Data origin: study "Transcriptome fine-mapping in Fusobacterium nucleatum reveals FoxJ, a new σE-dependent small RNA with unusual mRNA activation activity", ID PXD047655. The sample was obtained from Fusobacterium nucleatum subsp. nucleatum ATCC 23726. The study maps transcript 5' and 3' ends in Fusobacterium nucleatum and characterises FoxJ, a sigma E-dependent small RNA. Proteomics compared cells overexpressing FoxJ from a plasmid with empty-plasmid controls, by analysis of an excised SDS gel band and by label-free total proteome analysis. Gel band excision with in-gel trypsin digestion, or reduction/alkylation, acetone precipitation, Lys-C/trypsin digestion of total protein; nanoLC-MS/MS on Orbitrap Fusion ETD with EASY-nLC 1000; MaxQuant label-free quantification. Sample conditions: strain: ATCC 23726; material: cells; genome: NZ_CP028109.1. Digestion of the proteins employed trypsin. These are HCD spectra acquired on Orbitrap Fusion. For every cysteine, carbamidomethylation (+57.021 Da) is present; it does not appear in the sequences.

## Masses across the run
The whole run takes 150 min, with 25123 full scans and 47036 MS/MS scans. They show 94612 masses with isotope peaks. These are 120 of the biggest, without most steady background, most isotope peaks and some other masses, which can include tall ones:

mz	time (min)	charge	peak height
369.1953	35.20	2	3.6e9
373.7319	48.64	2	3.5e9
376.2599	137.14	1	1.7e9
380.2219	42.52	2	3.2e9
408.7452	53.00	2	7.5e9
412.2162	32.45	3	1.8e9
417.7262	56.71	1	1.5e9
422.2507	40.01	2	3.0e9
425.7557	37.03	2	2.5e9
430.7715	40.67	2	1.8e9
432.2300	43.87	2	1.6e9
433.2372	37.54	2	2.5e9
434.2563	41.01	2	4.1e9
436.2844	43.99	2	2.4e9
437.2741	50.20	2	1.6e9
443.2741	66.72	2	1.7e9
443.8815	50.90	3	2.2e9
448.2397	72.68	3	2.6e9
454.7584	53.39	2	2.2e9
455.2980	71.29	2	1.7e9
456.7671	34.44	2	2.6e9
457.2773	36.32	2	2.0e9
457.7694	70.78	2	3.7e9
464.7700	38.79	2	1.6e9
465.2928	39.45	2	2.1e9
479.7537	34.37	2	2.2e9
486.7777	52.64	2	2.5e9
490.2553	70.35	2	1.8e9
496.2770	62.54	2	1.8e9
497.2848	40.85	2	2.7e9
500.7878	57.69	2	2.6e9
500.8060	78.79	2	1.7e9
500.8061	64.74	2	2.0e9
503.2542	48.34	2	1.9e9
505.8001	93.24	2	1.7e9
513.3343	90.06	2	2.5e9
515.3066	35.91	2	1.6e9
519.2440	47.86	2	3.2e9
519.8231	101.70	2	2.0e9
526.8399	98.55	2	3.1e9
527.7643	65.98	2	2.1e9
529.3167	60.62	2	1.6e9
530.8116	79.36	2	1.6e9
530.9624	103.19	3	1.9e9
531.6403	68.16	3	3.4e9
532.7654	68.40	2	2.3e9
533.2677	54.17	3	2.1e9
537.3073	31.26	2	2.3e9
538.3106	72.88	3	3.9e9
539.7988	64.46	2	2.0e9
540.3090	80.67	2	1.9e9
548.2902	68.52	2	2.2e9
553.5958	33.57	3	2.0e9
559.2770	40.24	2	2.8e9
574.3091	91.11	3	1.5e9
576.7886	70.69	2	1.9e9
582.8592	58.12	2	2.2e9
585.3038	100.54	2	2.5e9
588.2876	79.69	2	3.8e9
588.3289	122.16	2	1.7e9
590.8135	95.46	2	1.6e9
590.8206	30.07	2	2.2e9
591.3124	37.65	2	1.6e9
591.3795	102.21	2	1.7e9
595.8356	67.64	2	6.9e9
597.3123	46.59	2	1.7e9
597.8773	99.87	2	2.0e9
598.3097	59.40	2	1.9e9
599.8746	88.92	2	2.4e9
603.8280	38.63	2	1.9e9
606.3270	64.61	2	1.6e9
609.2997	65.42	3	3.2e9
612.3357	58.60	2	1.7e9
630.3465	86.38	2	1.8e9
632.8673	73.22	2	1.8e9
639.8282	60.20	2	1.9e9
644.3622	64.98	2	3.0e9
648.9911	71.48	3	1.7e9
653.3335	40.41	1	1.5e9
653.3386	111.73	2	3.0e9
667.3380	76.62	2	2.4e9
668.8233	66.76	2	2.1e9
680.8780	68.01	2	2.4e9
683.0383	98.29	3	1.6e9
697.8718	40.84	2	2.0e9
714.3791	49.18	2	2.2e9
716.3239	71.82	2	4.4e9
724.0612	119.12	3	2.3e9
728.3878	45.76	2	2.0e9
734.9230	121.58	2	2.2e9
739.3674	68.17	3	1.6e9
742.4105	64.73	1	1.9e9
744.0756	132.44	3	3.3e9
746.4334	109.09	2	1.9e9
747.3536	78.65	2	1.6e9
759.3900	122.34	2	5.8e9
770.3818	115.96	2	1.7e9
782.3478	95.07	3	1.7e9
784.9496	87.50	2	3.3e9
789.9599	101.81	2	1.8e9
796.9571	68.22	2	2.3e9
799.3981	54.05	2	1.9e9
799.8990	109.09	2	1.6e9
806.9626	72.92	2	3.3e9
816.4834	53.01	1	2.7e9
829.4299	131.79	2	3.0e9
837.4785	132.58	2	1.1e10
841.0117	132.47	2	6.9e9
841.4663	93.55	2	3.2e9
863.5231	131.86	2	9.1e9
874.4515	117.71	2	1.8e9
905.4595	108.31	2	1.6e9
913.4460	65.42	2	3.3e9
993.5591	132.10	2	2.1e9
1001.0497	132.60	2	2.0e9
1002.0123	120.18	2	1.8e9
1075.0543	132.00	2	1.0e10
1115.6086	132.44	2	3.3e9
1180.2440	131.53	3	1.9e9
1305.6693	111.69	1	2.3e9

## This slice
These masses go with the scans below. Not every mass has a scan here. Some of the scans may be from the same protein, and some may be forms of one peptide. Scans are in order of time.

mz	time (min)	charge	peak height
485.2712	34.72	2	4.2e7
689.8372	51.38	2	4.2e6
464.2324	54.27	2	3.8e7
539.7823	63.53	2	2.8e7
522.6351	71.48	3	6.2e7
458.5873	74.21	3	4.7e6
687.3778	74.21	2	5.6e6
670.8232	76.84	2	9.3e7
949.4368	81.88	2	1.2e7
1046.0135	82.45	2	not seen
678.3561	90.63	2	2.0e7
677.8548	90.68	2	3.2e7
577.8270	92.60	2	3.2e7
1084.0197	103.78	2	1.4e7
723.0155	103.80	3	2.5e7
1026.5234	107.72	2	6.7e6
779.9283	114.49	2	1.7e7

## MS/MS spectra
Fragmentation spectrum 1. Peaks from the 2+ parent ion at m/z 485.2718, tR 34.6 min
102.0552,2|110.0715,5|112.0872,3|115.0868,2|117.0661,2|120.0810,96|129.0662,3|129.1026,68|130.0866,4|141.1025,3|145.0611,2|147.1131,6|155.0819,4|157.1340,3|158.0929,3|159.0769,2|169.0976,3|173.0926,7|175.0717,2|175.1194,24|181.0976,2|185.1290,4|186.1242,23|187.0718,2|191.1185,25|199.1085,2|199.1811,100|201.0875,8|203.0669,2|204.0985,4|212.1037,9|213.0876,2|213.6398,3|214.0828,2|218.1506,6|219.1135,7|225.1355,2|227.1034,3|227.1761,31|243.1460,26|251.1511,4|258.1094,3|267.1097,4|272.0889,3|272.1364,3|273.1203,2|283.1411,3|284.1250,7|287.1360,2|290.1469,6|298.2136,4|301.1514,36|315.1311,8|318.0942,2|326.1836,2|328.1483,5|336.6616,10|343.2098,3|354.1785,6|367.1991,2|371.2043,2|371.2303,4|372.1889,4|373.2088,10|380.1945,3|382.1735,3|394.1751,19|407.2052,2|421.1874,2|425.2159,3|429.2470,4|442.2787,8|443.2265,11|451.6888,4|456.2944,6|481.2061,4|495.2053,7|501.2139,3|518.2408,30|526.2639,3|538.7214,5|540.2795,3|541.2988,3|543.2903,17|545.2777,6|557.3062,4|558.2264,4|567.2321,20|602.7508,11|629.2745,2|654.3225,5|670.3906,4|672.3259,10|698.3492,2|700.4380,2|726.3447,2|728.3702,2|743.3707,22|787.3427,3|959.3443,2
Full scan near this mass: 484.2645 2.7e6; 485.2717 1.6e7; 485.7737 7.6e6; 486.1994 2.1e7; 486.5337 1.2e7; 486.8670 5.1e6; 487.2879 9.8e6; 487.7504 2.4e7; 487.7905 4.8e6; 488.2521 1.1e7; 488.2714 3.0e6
Interpreted peaks: 204.0985 = y2 +NA, 301.1514 = y3 +P, 429.2470 = y4 +K, 543.2903 = y6 +GG, 743.3707 = y8 +AE, 372.1889 = y8++, 227.1761 = b2 +LI, 298.2136 = b3 +A, 541.2988 = b6 +EGG, 187.0718 = y2-NH3, 283.1411 = y3-H2O, 284.1250 = y3-NH3, 526.2639 = y6-NH3, 654.3225 = y7-H2O, 726.3447 = y8-NH3, 199.1811 = a2, 243.1460 = internal GGK, 258.1094 = internal AEG, 315.1311 = internal AEGG, 102.0552 = E immonium
Interpretation: LIAEGGKPNA (confident)
Source protein: V-type ATP synthase alpha chain (ntpA, D5RFM7)

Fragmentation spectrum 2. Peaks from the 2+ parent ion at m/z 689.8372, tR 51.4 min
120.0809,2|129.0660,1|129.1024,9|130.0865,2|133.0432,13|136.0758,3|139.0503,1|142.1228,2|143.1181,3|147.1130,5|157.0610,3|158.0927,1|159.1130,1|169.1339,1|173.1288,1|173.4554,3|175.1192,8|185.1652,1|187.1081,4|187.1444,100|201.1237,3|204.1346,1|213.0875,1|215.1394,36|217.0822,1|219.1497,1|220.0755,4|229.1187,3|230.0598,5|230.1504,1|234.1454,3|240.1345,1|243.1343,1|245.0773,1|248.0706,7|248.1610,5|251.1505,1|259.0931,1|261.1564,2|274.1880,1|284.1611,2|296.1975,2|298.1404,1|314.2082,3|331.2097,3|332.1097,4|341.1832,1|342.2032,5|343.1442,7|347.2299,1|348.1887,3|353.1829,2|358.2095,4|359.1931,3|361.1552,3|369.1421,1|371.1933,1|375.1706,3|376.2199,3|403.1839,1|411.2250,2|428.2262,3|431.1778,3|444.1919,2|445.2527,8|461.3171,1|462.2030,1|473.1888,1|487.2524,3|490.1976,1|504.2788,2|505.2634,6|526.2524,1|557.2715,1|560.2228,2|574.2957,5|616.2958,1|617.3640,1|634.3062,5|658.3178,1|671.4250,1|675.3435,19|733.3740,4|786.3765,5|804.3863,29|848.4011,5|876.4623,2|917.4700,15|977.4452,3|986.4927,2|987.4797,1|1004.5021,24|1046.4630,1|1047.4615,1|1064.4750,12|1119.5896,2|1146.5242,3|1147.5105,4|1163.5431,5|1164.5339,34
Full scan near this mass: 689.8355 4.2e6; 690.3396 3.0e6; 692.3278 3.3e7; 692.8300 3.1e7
Interpreted peaks: 175.1192 = y1 +R, 274.1880 = y2 +V, 331.2097 = y3 +G, 445.2527 = y4 +N, 574.2957 = y5 +E, 675.3435 = y6 +T, 804.3863 = y7 +E, 917.4700 = y8 +I, 1004.5021 = y9 +S, 1164.5339 = y10 +C, 215.1394 = b2 +TI, 375.1706 = b3 +C, 462.2030 = b4 +S, 158.0927 = y1-NH3, 428.2262 = y4-NH3, 658.3178 = y6-NH3, 786.3765 = y7-H2O, 986.4927 = y9-H2O, 987.4797 = y9-NH3, 1146.5242 = y10-H2O, 1147.5105 = y10-NH3, 444.1919 = b4-H2O, 557.2715 = b5-H2O, 187.1444 = a2, 173.1288 = internal SI-CO, 201.1237 = internal SI, 220.0755 = internal CS-CO, 230.0598 = internal CS-H2O, 243.1343 = internal IE, 248.0706 = internal CS, 343.1442 = internal ICS-H2O, 361.1552 = internal ICS, 490.1976 = internal CSIE, 133.0432 = C(cam) immonium
Interpretation: TICSIETENGVR (confident)
Source protein: V-type ATP synthase alpha chain (ntpA, D5RFM7)

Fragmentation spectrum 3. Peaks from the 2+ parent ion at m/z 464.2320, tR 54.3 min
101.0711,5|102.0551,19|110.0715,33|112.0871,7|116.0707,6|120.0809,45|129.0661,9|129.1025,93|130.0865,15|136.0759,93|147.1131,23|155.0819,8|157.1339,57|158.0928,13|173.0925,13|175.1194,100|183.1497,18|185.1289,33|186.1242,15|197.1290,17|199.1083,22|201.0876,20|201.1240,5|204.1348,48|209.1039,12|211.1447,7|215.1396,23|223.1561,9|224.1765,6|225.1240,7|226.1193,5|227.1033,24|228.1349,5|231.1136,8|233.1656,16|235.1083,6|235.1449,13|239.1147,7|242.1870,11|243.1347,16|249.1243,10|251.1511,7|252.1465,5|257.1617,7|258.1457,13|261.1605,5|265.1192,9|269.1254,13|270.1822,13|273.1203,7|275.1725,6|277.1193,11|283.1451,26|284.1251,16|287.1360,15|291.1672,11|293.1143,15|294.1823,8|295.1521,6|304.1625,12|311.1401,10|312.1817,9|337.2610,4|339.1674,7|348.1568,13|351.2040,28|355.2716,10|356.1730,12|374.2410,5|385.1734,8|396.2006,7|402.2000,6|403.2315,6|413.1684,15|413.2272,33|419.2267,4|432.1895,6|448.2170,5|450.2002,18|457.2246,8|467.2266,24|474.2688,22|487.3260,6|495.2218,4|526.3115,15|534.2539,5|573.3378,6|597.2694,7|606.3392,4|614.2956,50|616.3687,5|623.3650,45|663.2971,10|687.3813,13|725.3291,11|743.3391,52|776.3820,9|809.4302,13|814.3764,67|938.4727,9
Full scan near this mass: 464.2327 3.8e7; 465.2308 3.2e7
Interpreted peaks: 175.1194 = y1 +R, 304.1625 = y2 +E, 467.2266 = y3 +Y, 614.2956 = y4 +F, 743.3391 = y5 +E, 814.3764 = y6 +A, 185.1289 = b2 +IA, 158.0928 = y1-NH3, 287.1360 = y2-NH3, 450.2002 = y3-NH3, 597.2694 = y4-NH3, 725.3291 = y5-H2O, 157.1339 = a2, 348.1568 = internal AEF, 102.0551 = E immonium, 112.0871 = R-NH3 immonium, 120.0809 = F immonium, 136.0759 = Y immonium
Interpretation: IAEFYER (confident)
Source protein: V-type ATP synthase alpha chain (ntpA, D5RFM7)
Looks chimeric with: VYFAHIEDQSGK (3+, m/z 465.23): 147.1131 = y1, 204.1348 = y2, 291.1672 = y3, 419.2267 = y4, 534.2539 = y5, 663.2971 = y6, 776.3820 = y7

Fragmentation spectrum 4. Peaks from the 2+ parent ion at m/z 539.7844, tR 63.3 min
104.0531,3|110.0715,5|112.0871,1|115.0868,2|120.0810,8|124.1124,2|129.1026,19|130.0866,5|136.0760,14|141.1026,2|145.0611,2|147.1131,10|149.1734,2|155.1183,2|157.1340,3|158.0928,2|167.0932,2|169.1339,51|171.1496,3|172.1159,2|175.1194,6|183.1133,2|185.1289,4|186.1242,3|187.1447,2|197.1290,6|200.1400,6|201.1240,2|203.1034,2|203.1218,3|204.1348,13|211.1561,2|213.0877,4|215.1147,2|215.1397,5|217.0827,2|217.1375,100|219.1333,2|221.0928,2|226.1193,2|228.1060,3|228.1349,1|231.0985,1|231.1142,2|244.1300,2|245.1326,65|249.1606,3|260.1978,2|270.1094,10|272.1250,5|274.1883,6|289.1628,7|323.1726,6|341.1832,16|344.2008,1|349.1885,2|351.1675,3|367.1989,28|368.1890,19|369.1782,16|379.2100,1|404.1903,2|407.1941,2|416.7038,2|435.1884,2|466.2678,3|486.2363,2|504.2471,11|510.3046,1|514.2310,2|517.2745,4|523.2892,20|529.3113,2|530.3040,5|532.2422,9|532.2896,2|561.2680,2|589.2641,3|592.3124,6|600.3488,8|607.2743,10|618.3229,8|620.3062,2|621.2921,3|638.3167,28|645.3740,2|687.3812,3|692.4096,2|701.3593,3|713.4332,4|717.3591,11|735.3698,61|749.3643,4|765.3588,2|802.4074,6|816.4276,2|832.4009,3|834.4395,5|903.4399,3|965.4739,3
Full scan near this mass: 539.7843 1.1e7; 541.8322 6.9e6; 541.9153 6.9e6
Interpreted peaks: 147.1131 = y1 +K, 204.1348 = y2 +G, 367.1989 = y3 +Y, 466.2678 = y4 +V, 523.2892 = y5 +G, 638.3167 = y6 +N[+0.9840], 735.3698 = y7 +P, 368.1890 = y7++, 834.4395 = y8 +V, 965.4739 = y9 +M, 245.1326 = b2 +IM, 344.2008 = b3 +V, 129.1026 = y1-H2O, 130.0866 = y1-NH3, 186.1242 = y2-H2O, 349.1885 = y3-H2O, 621.2921 = y6-NH3, 217.1375 = a2, 169.1339 = internal VP-CO, 197.1290 = internal VP, 213.0877 = internal PN[+0.9840], 221.0928 = internal YG, 270.1094 = internal PN[+0.9840]G, 272.1250 = internal N[+0.9840]GV, 369.1782 = internal VPN[+0.9840]G, 435.1884 = internal N[+0.9840]GVY, 532.2422 = internal PN[+0.9840]GVY, 589.2641 = internal PN[+0.9840]GVYG, 104.0531 = M immonium, 136.0760 = Y immonium
Interpretation: IMVPN[+0.9840]GVYGK (confident)
Source protein: V-type ATP synthase alpha chain (ntpA, D5RFM7)

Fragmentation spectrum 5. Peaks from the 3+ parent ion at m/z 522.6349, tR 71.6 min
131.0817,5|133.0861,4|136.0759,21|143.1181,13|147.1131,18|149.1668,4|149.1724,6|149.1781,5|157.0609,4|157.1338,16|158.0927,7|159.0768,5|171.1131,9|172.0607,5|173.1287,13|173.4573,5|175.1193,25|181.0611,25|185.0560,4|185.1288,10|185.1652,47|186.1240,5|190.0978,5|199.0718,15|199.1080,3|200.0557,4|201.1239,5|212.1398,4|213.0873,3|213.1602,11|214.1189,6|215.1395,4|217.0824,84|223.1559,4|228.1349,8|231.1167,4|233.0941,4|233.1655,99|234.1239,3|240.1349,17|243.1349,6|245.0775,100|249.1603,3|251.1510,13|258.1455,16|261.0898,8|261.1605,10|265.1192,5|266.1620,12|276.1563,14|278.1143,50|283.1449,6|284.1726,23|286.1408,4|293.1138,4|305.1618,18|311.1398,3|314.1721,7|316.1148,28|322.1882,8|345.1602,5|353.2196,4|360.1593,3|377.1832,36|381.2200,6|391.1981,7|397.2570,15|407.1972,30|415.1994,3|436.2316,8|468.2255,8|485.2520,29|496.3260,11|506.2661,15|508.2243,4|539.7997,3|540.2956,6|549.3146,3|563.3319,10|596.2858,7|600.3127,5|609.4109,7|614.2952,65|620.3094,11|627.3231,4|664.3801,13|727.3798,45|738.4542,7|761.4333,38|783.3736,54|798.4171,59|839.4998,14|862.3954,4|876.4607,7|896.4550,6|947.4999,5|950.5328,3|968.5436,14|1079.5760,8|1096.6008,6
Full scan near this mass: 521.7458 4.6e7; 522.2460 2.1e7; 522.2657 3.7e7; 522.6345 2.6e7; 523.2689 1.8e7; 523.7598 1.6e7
Interpreted peaks: 147.1131 = y1 +K, 284.1726 = y2 +H, 397.2570 = y3 +L, 496.3260 = y4 +V, 609.4109 = y5 +I, 738.4542 = y6 +E, 839.4998 = y7 +T, 968.5436 = y8 +E, 1096.6008 = y9 +Q, 213.1602 = b2 +VI, 266.1620 = y2-H2O, 950.5328 = y8-H2O, 1079.5760 = y9-NH3, 539.7997 = y9-H2O++, 540.2956 = y9-NH3++, 353.2196 = b4-H2O, 185.1652 = a2
Interpretation: VIGTVQETEIVLHK (fairly confident)
Source protein: V-type ATP synthase alpha chain (ntpA, D5RFM7)
Looks chimeric with: DEAIEYFR (2+, m/z 521.75): 175.1193 = y1, 245.0775 = b2, 316.1148 = b3, 322.1882 = y2, 485.2520 = y3, 614.2952 = y4, 727.3798 = y5, 798.4171 = y6

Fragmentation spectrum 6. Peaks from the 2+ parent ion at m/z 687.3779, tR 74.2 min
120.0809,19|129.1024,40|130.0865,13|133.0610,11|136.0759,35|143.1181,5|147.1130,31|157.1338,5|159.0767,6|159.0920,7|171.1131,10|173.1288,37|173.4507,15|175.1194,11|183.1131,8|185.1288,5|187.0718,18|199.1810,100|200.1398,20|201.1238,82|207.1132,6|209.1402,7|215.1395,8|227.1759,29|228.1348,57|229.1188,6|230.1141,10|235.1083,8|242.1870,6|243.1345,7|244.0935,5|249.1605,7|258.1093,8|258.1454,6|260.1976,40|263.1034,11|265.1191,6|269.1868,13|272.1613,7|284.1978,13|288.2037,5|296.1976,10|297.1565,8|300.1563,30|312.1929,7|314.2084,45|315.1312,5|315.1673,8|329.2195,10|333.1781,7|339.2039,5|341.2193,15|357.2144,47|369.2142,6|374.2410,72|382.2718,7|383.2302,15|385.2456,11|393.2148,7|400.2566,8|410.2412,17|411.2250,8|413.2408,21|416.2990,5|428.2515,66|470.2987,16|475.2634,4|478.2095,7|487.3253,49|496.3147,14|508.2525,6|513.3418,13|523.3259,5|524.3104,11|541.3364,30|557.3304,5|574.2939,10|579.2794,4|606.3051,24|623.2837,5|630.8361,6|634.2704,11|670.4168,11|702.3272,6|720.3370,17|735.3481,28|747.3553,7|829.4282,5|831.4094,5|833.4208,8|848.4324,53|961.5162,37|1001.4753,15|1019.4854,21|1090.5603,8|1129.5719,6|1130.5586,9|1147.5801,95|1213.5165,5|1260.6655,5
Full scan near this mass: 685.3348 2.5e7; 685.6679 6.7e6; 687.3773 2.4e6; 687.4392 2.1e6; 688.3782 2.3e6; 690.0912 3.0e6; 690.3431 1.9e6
Interpreted peaks: 147.1130 = y1 +K, 475.2634 = y4 +RGD, 606.3051 = y5 +M, 735.3481 = y6 +E, 848.4324 = y7 +I, 961.5162 = y8 +I, 1090.5603 = y9 +E, 1147.5801 = y10 +G, 574.2939 = y10++, 1260.6655 = y11 +I, 630.8361 = y11++, 227.1759 = b2 +LI, 284.1978 = b3 +G, 413.2408 = b4 +E, 129.1024 = y1-H2O, 130.0865 = y1-NH3, 831.4094 = y7-NH3, 1129.5719 = y10-H2O, 1130.5586 = y10-NH3, 199.1810 = a2, 385.2456 = a4, 300.1563 = internal IGE
Interpretation: LIGEIIEMRGDK (confident)
Source protein: V-type ATP synthase alpha chain (ntpA, D5RFM7)

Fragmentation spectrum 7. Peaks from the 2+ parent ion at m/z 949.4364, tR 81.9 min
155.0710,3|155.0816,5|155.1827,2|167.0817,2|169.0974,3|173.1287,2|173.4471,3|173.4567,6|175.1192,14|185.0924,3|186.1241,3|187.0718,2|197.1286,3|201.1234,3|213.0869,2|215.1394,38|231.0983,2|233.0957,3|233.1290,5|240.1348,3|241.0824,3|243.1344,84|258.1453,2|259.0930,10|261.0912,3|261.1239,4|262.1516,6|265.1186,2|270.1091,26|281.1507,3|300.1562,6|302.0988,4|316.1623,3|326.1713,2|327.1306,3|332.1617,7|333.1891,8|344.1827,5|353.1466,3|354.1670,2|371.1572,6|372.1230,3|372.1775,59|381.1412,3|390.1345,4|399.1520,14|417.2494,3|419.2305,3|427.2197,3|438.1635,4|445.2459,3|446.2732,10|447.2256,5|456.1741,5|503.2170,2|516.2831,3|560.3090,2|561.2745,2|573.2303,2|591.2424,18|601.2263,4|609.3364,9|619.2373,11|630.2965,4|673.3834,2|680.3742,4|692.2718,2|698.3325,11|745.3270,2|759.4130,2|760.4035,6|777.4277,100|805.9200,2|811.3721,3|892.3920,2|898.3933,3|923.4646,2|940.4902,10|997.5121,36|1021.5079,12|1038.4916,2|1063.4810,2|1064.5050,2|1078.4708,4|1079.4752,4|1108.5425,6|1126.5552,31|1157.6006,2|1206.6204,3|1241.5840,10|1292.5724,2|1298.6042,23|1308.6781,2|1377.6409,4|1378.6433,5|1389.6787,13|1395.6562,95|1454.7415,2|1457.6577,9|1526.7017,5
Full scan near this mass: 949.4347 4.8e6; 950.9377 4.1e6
Interpreted peaks: 175.1192 = y1 +R, 262.1516 = y2 +S, 333.1891 = y3 +A, 446.2732 = y4 +L, 609.3364 = y5 +Y, 680.3742 = y6 +A, 777.4277 = y7 +P, 940.4902 = y8 +Y, 997.5121 = y9 +G, 1126.5552 = y10 +E, 1241.5840 = y11 +D, 1298.6042 = y12 +G, 1395.6562 = y13 +P, 698.3325 = y13++, 1526.7017 = y14 +M, 243.1344 = b2 +LE, 372.1775 = b3 +E, 503.2170 = b4 +M, 316.1623 = y3-NH3, 759.4130 = y7-H2O, 760.4035 = y7-NH3, 923.4646 = y8-NH3, 1108.5425 = y10-H2O, 1377.6409 = y13-H2O, 354.1670 = b3-H2O, 215.1394 = a2, 344.1827 = a3, 155.0816 = internal PG, 169.0974 = internal PA, 187.0718 = internal EG, 231.0983 = internal EE-CO, 233.0957 = internal EM-CO, 233.1290 = internal YP-CO, 241.0824 = internal EE-H2O, 259.0930 = internal EE, 261.0912 = internal EM, 261.1239 = internal YP, 270.1091 = internal PGD, 302.0988 = internal GDE, 332.1617 = internal YPA, 372.1230 = internal EEM-H2O, 390.1345 = internal EEM, 399.1520 = internal PGDE, 419.2305 = internal AYLA, 445.2459 = internal PAYL, 456.1741 = internal PGDEG, 516.2831 = internal PAYLA, 619.2373 = internal PGDEGY, 1378.6433 = y13-H2O iso1
Interpretation: LEEMPGDEGYPAYLASR (confident)
Source protein: V-type ATP synthase alpha chain (ntpA, D5RFM7)

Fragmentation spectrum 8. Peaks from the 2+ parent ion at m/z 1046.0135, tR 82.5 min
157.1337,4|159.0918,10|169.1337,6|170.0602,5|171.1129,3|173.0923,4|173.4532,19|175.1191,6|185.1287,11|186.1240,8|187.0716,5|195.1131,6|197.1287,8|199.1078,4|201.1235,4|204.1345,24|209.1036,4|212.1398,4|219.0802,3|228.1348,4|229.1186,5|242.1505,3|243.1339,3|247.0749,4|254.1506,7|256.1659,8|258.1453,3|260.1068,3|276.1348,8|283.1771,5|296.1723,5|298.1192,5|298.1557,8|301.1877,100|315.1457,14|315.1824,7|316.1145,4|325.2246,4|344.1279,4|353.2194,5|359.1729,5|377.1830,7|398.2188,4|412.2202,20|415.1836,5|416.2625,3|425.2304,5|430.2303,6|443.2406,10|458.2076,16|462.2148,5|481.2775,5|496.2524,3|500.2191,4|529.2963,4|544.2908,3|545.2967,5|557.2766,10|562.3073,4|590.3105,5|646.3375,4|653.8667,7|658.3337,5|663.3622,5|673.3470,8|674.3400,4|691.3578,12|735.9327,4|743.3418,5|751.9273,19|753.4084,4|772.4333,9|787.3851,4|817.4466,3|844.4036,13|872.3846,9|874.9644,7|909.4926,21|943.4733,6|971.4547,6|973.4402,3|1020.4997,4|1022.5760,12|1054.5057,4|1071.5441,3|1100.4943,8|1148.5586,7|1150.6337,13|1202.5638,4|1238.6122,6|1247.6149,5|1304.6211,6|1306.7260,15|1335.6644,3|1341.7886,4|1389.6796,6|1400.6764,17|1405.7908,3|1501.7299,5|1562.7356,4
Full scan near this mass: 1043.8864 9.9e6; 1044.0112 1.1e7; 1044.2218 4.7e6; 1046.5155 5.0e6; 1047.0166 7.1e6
Interpreted peaks: 204.1345 = y2 +GK, 301.1877 = y3 +P, 430.2303 = y4 +E, 529.2963 = y5 +V, 787.3851 = y7 +EE, 844.4036 = y8 +G, 943.4733 = y9 +V, 1202.5638 = y11 +MQ, 1400.6764 = y13 +PT, 1501.7299 = y14 +T, 315.1824 = b2 +KW, 443.2406 = b3 +Q, 590.3105 = b4 +F, 691.3578 = b5 +T, 1020.4997 = b8 +PTM, 1148.5586 = b9 +Q, 1562.7356 = b13, 186.1240 = y2-H2O, 283.1771 = y3-H2O, 412.2202 = y4-H2O, 1054.5057 = y10-NH3, 298.1557 = b2-NH3, 425.2304 = b3-H2O, 673.3470 = b5-H2O, 663.3622 = a5, 171.1129 = internal TP-CO, 187.0716 = internal GE, 199.1078 = internal TP, 201.1235 = internal EV-CO, 228.1348 = internal QV, 229.1186 = internal EV, 260.1068 = internal MQ, 276.1348 = internal QF, 315.1457 = internal WQ, 316.1145 = internal GEE, 359.1729 = internal MQV, 377.1830 = internal QFT, 415.1836 = internal VGEE, 458.2076 = internal PTMQ, 462.2148 = internal WQF, 557.2766 = internal PTMQV, 159.0918 = W immonium
Interpretation: KWQFTPTMQVGEEVEPGK (confident)
Source protein: V-type ATP synthase alpha chain (ntpA, D5RFM7)

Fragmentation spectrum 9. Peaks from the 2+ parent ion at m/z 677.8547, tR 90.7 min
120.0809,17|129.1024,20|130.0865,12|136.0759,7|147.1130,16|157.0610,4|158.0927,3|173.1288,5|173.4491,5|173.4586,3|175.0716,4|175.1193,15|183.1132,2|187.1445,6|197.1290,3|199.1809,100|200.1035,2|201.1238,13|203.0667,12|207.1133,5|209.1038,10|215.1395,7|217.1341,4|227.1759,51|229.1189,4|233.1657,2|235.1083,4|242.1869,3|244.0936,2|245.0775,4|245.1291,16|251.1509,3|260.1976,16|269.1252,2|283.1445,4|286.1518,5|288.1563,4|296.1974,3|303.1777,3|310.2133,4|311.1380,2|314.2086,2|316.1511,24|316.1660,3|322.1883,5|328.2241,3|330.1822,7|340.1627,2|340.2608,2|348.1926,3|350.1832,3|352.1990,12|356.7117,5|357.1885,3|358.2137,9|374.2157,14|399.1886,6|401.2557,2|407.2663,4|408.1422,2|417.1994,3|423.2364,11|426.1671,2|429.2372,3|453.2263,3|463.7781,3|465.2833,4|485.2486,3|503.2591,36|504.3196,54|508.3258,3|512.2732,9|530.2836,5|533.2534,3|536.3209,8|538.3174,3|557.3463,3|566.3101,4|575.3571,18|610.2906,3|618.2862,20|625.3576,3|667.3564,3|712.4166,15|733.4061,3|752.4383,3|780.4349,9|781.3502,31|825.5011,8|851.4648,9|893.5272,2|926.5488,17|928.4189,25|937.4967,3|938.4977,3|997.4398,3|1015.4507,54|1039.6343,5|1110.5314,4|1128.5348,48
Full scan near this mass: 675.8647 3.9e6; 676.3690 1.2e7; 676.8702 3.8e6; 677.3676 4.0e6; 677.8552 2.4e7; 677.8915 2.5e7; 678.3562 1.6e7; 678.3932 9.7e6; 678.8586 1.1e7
Interpreted peaks: 175.1193 = y1 +R, 303.1777 = y2 +Q, 374.2157 = y3 +A, 503.2591 = y4 +E, 618.2862 = y5 +D, 781.3502 = y6 +Y, 928.4189 = y7 +F, 1015.4507 = y8 +S, 1128.5348 = y9 +L, 227.1759 = b2 +LI, 340.2608 = b3 +L, 158.0927 = y1-NH3, 286.1518 = y2-NH3, 357.1885 = y3-NH3, 485.2486 = y4-H2O, 997.4398 = y8-H2O, 1110.5314 = y9-H2O, 199.1809 = a2, 173.1288 = internal LS-CO, 183.1132 = internal LS-H2O, 200.1035 = internal AQ, 201.1238 = internal LS, 207.1133 = internal SF-CO, 235.1083 = internal SF, 245.0775 = internal DE, 283.1445 = internal FY-CO, 296.1974 = internal ILS-H2O, 311.1380 = internal FY, 314.2086 = internal ILS, 330.1822 = internal LSF-H2O, 348.1926 = internal LSF, 408.1422 = internal YDE, 426.1671 = internal FYD, 120.0809 = F immonium, 136.0759 = Y immonium
Interpretation: LILSFYDEAQR (confident)
Source protein: V-type ATP synthase alpha chain (ntpA, D5RFM7)

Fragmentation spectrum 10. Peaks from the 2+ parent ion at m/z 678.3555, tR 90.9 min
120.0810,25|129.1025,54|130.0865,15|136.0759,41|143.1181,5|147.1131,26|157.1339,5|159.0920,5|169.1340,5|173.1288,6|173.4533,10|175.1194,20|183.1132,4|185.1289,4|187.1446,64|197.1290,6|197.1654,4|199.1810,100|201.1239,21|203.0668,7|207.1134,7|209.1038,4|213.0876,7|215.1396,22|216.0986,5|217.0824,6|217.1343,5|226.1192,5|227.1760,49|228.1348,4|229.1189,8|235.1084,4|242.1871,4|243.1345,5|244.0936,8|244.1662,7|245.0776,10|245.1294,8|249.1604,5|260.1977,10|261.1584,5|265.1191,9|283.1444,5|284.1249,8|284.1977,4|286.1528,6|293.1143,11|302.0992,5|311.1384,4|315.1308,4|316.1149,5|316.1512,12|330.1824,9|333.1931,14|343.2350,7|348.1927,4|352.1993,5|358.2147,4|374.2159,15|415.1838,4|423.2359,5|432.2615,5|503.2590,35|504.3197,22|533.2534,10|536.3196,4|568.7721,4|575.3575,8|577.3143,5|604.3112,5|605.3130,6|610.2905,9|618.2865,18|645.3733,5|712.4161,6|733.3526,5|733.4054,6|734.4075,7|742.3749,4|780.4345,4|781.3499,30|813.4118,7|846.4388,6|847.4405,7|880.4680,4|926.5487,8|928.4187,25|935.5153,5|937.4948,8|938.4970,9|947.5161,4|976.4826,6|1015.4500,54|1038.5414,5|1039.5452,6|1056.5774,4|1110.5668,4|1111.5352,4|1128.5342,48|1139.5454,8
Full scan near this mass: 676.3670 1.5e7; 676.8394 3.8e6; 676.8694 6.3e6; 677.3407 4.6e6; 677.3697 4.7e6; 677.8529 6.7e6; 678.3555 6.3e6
Interpreted peaks: 175.1194 = y1 +R, 374.2159 = y3 +AQ, 503.2590 = y4 +E, 618.2865 = y5 +D, 781.3499 = y6 +Y, 928.4187 = y7 +F, 1015.4500 = y8 +S, 1128.5342 = y9 +L, 227.1760 = b2 +LI, 286.1528 = y2-NH3, 199.1810 = a2, 316.1149 = internal DEA, 330.1824 = internal LSF-H2O, 348.1927 = internal LSF, 120.0810 = F immonium, 136.0759 = Y immonium
Interpretation: LILSFYDEAQR as its M+1 isotope (confident)
Source protein: V-type ATP synthase alpha chain (ntpA, D5RFM7)

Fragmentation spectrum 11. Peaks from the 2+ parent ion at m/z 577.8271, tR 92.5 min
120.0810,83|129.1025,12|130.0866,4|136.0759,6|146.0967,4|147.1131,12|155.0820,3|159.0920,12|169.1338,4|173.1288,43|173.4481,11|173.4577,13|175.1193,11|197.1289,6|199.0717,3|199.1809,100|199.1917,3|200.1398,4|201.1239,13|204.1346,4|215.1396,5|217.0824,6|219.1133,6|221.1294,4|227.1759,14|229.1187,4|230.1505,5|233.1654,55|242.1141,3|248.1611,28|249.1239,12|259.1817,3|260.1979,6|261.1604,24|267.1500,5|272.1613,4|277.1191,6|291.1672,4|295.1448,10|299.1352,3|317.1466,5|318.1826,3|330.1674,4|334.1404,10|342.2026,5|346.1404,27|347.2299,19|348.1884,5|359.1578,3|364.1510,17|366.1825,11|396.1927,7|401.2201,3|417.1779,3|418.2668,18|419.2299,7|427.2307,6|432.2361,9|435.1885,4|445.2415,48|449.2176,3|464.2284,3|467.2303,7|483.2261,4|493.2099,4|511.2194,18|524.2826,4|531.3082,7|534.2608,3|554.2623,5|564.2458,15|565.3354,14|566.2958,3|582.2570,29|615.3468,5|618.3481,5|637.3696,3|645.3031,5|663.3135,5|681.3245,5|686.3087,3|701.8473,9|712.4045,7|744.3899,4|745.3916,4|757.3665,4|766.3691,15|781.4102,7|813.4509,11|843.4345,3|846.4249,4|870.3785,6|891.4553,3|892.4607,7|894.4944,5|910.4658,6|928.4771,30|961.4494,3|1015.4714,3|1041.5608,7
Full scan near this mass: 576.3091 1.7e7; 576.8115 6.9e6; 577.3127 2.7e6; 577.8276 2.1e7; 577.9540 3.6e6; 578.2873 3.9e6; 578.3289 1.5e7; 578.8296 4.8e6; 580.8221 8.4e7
Interpreted peaks: 147.1131 = y1 +K, 248.1611 = y2 +T, 347.2299 = y3 +V, 418.2668 = y4 +A, 565.3354 = y5 +F, 712.4045 = y6 +F, 813.4509 = y7 +T, 928.4771 = y8 +D, 1041.5608 = y9 +I, 227.1759 = b2 +II, 342.2026 = b3 +D, 129.1025 = y1-H2O, 130.0866 = y1-NH3, 230.1505 = y2-H2O, 348.1884 = y6-NH3++, 910.4658 = y8-H2O, 199.1809 = a2, 272.1613 = internal AVT, 318.1826 = internal FAV, 346.1404 = internal DTF-H2O, 364.1510 = internal DTF, 366.1825 = internal FFA, 396.1927 = internal TFF, 419.2299 = internal FAVT, 467.2303 = internal TFFA, 511.2194 = internal DTFF, 120.0810 = F immonium
Interpretation: IIDTFFAVTK (confident)
Source protein: V-type ATP synthase alpha chain (ntpA, D5RFM7)
Looks chimeric with: SIELGRDDEWVWAR (3+, m/z 577.95): 175.1193 = y1, 201.1239 = b2, 330.1674 = b3, 432.2361 = y3, 531.3082 = y4, 846.4249 = y6, 961.4494 = y7, 1015.4714 = b9

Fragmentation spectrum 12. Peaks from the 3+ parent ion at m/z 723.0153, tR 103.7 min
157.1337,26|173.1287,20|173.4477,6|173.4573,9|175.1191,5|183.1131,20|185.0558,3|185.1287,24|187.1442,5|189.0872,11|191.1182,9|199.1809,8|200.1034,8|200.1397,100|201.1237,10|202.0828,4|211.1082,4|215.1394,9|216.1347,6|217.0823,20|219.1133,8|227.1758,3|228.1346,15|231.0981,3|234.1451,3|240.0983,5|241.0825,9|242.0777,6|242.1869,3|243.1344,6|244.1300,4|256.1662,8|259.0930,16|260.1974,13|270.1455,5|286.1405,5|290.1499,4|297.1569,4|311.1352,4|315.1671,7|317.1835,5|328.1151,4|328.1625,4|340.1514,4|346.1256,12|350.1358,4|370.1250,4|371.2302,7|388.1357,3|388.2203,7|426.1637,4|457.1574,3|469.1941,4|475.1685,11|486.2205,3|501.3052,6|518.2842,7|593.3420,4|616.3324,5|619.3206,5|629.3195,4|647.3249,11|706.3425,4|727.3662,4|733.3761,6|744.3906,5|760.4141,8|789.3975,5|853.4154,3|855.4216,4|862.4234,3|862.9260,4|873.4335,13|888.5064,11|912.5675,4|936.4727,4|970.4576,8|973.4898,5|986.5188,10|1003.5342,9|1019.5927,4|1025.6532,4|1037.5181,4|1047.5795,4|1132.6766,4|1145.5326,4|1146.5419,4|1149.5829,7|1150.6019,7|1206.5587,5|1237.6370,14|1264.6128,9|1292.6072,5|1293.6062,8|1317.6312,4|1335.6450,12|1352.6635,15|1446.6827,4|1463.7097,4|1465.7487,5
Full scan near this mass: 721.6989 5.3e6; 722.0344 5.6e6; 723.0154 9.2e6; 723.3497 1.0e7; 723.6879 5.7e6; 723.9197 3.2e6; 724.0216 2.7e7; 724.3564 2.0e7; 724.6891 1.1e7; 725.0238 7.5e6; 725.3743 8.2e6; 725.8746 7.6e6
Interpreted peaks: 260.1974 = y2 +IK, 518.2842 = y4 +EE, 647.3249 = y5 +E, 760.4141 = y6 +I, 888.5064 = y7 +K, 1003.5342 = y8 +D, 1150.6019 = y9 +F, 1237.6370 = y10 +S, 619.3206 = y10++, 1352.6635 = y11 +D, 1465.7487 = y12 +L, 733.3761 = y12++, 862.4234 = y14++ +EE, 970.4576 = y16++ +SE, 228.1346 = b2 +NI, 315.1671 = b3 +S, 242.1869 = y2-H2O, 371.2302 = y3-H2O, 629.3195 = y5-H2O, 1335.6450 = y11-NH3, 853.4154 = y14-H2O++, 211.1082 = b2-NH3, 297.1569 = b3-H2O, 200.1397 = a2, 328.1151 = internal SEE-H2O, 346.1256 = internal SEE, 350.1358 = internal DSF, 370.1250 = internal EEE-H2O, 388.1357 = internal EEE, 475.1685 = internal SEEE, 862.9260 = y14++ iso1
Interpretation: NISEEELDSFDKIEEEIK (confident)
Source protein: V-type ATP synthase alpha chain (ntpA, D5RFM7)
Looks chimeric with: SLSAQALSIFGDHQDIYAAR (3+, m/z 721.70): 175.1191 = y1, 201.1237 = b2, 593.3420 = y5, 973.4898 = y8, 1145.5326 = y10, 1292.6072 = y11

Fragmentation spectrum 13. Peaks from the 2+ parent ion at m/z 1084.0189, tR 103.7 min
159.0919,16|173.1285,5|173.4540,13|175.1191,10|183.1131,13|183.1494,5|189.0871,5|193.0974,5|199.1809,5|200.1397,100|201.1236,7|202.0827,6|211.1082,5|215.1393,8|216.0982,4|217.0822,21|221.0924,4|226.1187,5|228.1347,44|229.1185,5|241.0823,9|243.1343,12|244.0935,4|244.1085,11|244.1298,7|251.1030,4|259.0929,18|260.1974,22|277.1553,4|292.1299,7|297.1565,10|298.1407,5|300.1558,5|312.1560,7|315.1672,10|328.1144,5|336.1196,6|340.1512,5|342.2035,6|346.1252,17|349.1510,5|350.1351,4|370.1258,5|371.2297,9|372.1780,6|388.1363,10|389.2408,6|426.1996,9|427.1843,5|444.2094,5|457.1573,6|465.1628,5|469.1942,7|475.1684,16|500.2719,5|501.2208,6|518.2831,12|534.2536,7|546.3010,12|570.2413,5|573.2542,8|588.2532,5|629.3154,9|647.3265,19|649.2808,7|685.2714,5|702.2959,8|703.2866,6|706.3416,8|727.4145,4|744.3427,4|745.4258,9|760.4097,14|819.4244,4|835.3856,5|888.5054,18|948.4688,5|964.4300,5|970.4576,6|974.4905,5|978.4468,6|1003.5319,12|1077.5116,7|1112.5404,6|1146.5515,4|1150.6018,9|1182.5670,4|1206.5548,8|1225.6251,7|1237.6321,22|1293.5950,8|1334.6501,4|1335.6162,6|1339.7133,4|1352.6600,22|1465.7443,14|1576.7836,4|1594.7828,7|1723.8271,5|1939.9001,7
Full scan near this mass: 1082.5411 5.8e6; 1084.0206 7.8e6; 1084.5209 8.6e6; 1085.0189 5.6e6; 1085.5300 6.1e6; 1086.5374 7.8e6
The same neutral mass as scan 12, in a different charge state and at about the same time. Shared peaks include that scan's y6, y7, y8, y9, y10, y11, y12 and y16++.
Interpreted peaks: 260.1974 = y2 +IK, 389.2408 = y3 +E, 518.2831 = y4 +E, 647.3265 = y5 +E, 760.4097 = y6 +I, 888.5054 = y7 +K, 1003.5319 = y8 +D, 1150.6018 = y9 +F, 1237.6321 = y10 +S, 1352.6600 = y11 +D, 1465.7443 = y12 +L, 1594.7828 = y13 +E, 1723.8271 = y14 +E, 1939.9001 = y16 +SE, 970.4576 = y16++, 228.1347 = b2 +NI, 315.1672 = b3 +S, 444.2094 = b4 +E, 573.2542 = b5 +E, 702.2959 = b6 +E, 371.2297 = y3-H2O, 500.2719 = y4-H2O, 629.3154 = y5-H2O, 1334.6501 = y11-H2O, 1576.7836 = y13-H2O, 211.1082 = b2-NH3, 297.1565 = b3-H2O, 298.1407 = b3-NH3, 426.1996 = b4-H2O, 427.1843 = b4-NH3, 685.2714 = b6-NH3, 200.1397 = a2, 173.1285 = internal IS-CO, 183.1131 = internal IS-H2O, 189.0871 = internal SE-CO, 201.1236 = internal IS, 215.1393 = internal EL-CO, 217.0822 = internal SE, 229.1185 = internal LD, 241.0823 = internal EE-H2O, 243.1343 = internal EL, 244.1298 = internal DK, 259.0929 = internal EE, 328.1144 = internal SEE-H2O, 346.1252 = internal SEE, 350.1351 = internal DSF, 370.1258 = internal EEE-H2O, 372.1780 = internal EEL, 388.1363 = internal EEE, 465.1628 = internal DSFD, 475.1684 = internal SEEE, 501.2208 = internal EEEL
Interpretation: NISEEELDSFDKIEEEIK (confident)
Source protein: V-type ATP synthase alpha chain (ntpA, D5RFM7)

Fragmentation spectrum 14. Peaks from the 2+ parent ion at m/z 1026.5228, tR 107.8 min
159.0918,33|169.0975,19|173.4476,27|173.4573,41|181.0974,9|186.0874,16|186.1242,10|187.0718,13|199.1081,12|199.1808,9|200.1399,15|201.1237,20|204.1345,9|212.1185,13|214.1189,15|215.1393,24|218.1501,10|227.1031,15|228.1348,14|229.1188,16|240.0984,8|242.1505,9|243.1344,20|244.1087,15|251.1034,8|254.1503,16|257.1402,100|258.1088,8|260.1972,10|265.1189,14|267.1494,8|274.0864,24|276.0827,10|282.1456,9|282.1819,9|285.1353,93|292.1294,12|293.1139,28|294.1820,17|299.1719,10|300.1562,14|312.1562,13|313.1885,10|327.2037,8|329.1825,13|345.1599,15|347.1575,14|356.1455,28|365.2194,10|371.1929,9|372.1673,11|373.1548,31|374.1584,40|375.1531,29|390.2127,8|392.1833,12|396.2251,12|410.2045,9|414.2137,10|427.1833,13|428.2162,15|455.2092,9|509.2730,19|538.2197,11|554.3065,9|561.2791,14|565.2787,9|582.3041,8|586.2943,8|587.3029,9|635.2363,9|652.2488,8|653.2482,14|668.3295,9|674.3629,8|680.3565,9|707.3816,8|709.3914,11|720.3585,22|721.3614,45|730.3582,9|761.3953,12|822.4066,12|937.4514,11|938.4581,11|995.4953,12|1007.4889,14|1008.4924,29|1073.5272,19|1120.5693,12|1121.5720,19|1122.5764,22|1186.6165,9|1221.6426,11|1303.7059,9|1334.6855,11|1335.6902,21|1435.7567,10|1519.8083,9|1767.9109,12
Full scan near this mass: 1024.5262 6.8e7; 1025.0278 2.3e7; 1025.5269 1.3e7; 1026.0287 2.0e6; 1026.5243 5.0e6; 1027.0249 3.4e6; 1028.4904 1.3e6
Interpreted peaks: 218.1501 = y2 +AK, 509.2730 = y4 +YQ, 709.3914 = y6 +SL, 1073.5272 = y9 +NSY, 1186.6165 = y10 +L, 1767.9109 = y15, 285.1353 = b2 +HF, 680.3565 = b6, 200.1399 = y2-H2O, 201.1237 = y2-NH3, 329.1825 = y3-NH3, 257.1402 = a2, 282.1819 = internal PAI, 299.1719 = internal AIN, 396.2251 = internal PAIN, 414.2137 = internal INW, 582.3041 = internal PAINW, 159.0918 = W immonium
Interpretation: HFPAINWLNSYSLYQAK (fairly confident)
Source protein: V-type ATP synthase alpha chain (ntpA, D5RFM7)

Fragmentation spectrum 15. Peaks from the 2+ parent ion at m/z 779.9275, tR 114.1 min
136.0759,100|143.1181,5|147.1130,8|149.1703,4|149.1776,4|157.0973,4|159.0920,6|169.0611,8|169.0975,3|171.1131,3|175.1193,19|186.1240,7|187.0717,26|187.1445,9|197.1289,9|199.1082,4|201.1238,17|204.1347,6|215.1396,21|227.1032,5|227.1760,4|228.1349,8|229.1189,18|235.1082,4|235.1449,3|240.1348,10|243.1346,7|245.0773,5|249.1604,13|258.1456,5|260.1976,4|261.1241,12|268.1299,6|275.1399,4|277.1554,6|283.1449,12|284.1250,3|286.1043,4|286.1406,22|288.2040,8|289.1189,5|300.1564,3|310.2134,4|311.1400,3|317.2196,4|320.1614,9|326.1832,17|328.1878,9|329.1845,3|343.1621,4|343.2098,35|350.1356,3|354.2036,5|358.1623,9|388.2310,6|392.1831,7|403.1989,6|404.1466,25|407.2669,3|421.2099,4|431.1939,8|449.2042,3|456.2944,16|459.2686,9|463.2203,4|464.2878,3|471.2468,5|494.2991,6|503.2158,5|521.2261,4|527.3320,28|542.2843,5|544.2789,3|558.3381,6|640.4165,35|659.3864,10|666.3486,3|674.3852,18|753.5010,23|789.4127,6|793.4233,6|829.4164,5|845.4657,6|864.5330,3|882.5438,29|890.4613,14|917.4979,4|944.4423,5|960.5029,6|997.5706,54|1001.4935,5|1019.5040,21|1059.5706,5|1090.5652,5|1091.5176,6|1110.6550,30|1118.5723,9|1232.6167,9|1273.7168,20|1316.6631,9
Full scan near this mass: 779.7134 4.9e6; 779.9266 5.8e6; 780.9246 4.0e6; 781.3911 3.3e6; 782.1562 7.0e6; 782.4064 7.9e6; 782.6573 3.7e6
Interpreted peaks: 175.1193 = y1 +R, 343.2098 = y3 +PA, 456.2944 = y4 +L, 527.3320 = y5 +A, 640.4165 = y6 +L, 753.5010 = y7 +I, 882.5438 = y8 +E, 997.5706 = y9 +D, 1110.6550 = y10 +L, 1273.7168 = y11 +Y, 187.0717 = b2 +EG, 286.1406 = b3 +V, 449.2042 = b4 +Y, 326.1832 = y3-NH3, 864.5330 = y8-H2O, 169.0611 = b2-H2O, 268.1299 = b3-H2O, 431.1939 = b4-H2O, 544.2789 = b5-H2O, 258.1456 = a3, 421.2099 = a4, 157.0973 = internal GV, 169.0975 = internal PA, 201.1238 = internal LD-CO, 215.1396 = internal EI-CO, 227.1760 = internal IL, 229.1189 = internal LD, 243.1346 = internal EI, 245.0773 = internal DE, 249.1604 = internal YL-CO, 277.1554 = internal YL, 320.1614 = internal GVY, 358.1623 = internal LDE, 392.1831 = internal YLD, 471.2468 = internal LDEI, 521.2261 = internal YLDE, 136.0759 = Y immonium
Interpretation: EGVYLDEILALPAR (confident)
Source protein: V-type ATP synthase alpha chain (ntpA, D5RFM7)

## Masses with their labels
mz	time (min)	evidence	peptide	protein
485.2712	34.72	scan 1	LIAEGGKPNA	ntpA
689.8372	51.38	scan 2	TICSIETENGVR	ntpA
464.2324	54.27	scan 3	IAEFYER	ntpA
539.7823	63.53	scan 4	IMVPN[+0.9840]GVYGK	ntpA
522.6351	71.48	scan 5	VIGTVQETEIVLHK	ntpA
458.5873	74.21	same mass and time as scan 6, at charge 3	LIGEIIEMRGDK	ntpA
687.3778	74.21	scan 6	LIGEIIEMRGDK	ntpA
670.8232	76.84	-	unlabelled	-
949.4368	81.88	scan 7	LEEMPGDEGYPAYLASR	ntpA
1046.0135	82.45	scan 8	KWQFTPTMQVGEEVEPGK	ntpA
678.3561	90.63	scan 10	LILSFYDEAQR as its M+1 isotope	ntpA
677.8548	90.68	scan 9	LILSFYDEAQR	ntpA
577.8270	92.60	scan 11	IIDTFFAVTK	ntpA
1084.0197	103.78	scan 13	NISEEELDSFDKIEEEIK	ntpA
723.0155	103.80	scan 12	NISEEELDSFDKIEEEIK	ntpA
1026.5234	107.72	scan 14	HFPAINWLNSYSLYQAK	ntpA
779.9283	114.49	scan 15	EGVYLDEILALPAR	ntpA

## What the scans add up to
- Scans 1, 2, 3, 4, 5, 6, 7, 8, 9, 10, 11, 12, 13, 14 and 15: 13 peptides of V-type ATP synthase alpha chain (ntpA, D5RFM7). These scans cover residues 35-46, 116-157, 171-182, 214-223, 344-367, 422-438, 522-532, 536-549, 557-574 and 580-589 of its 589 residues.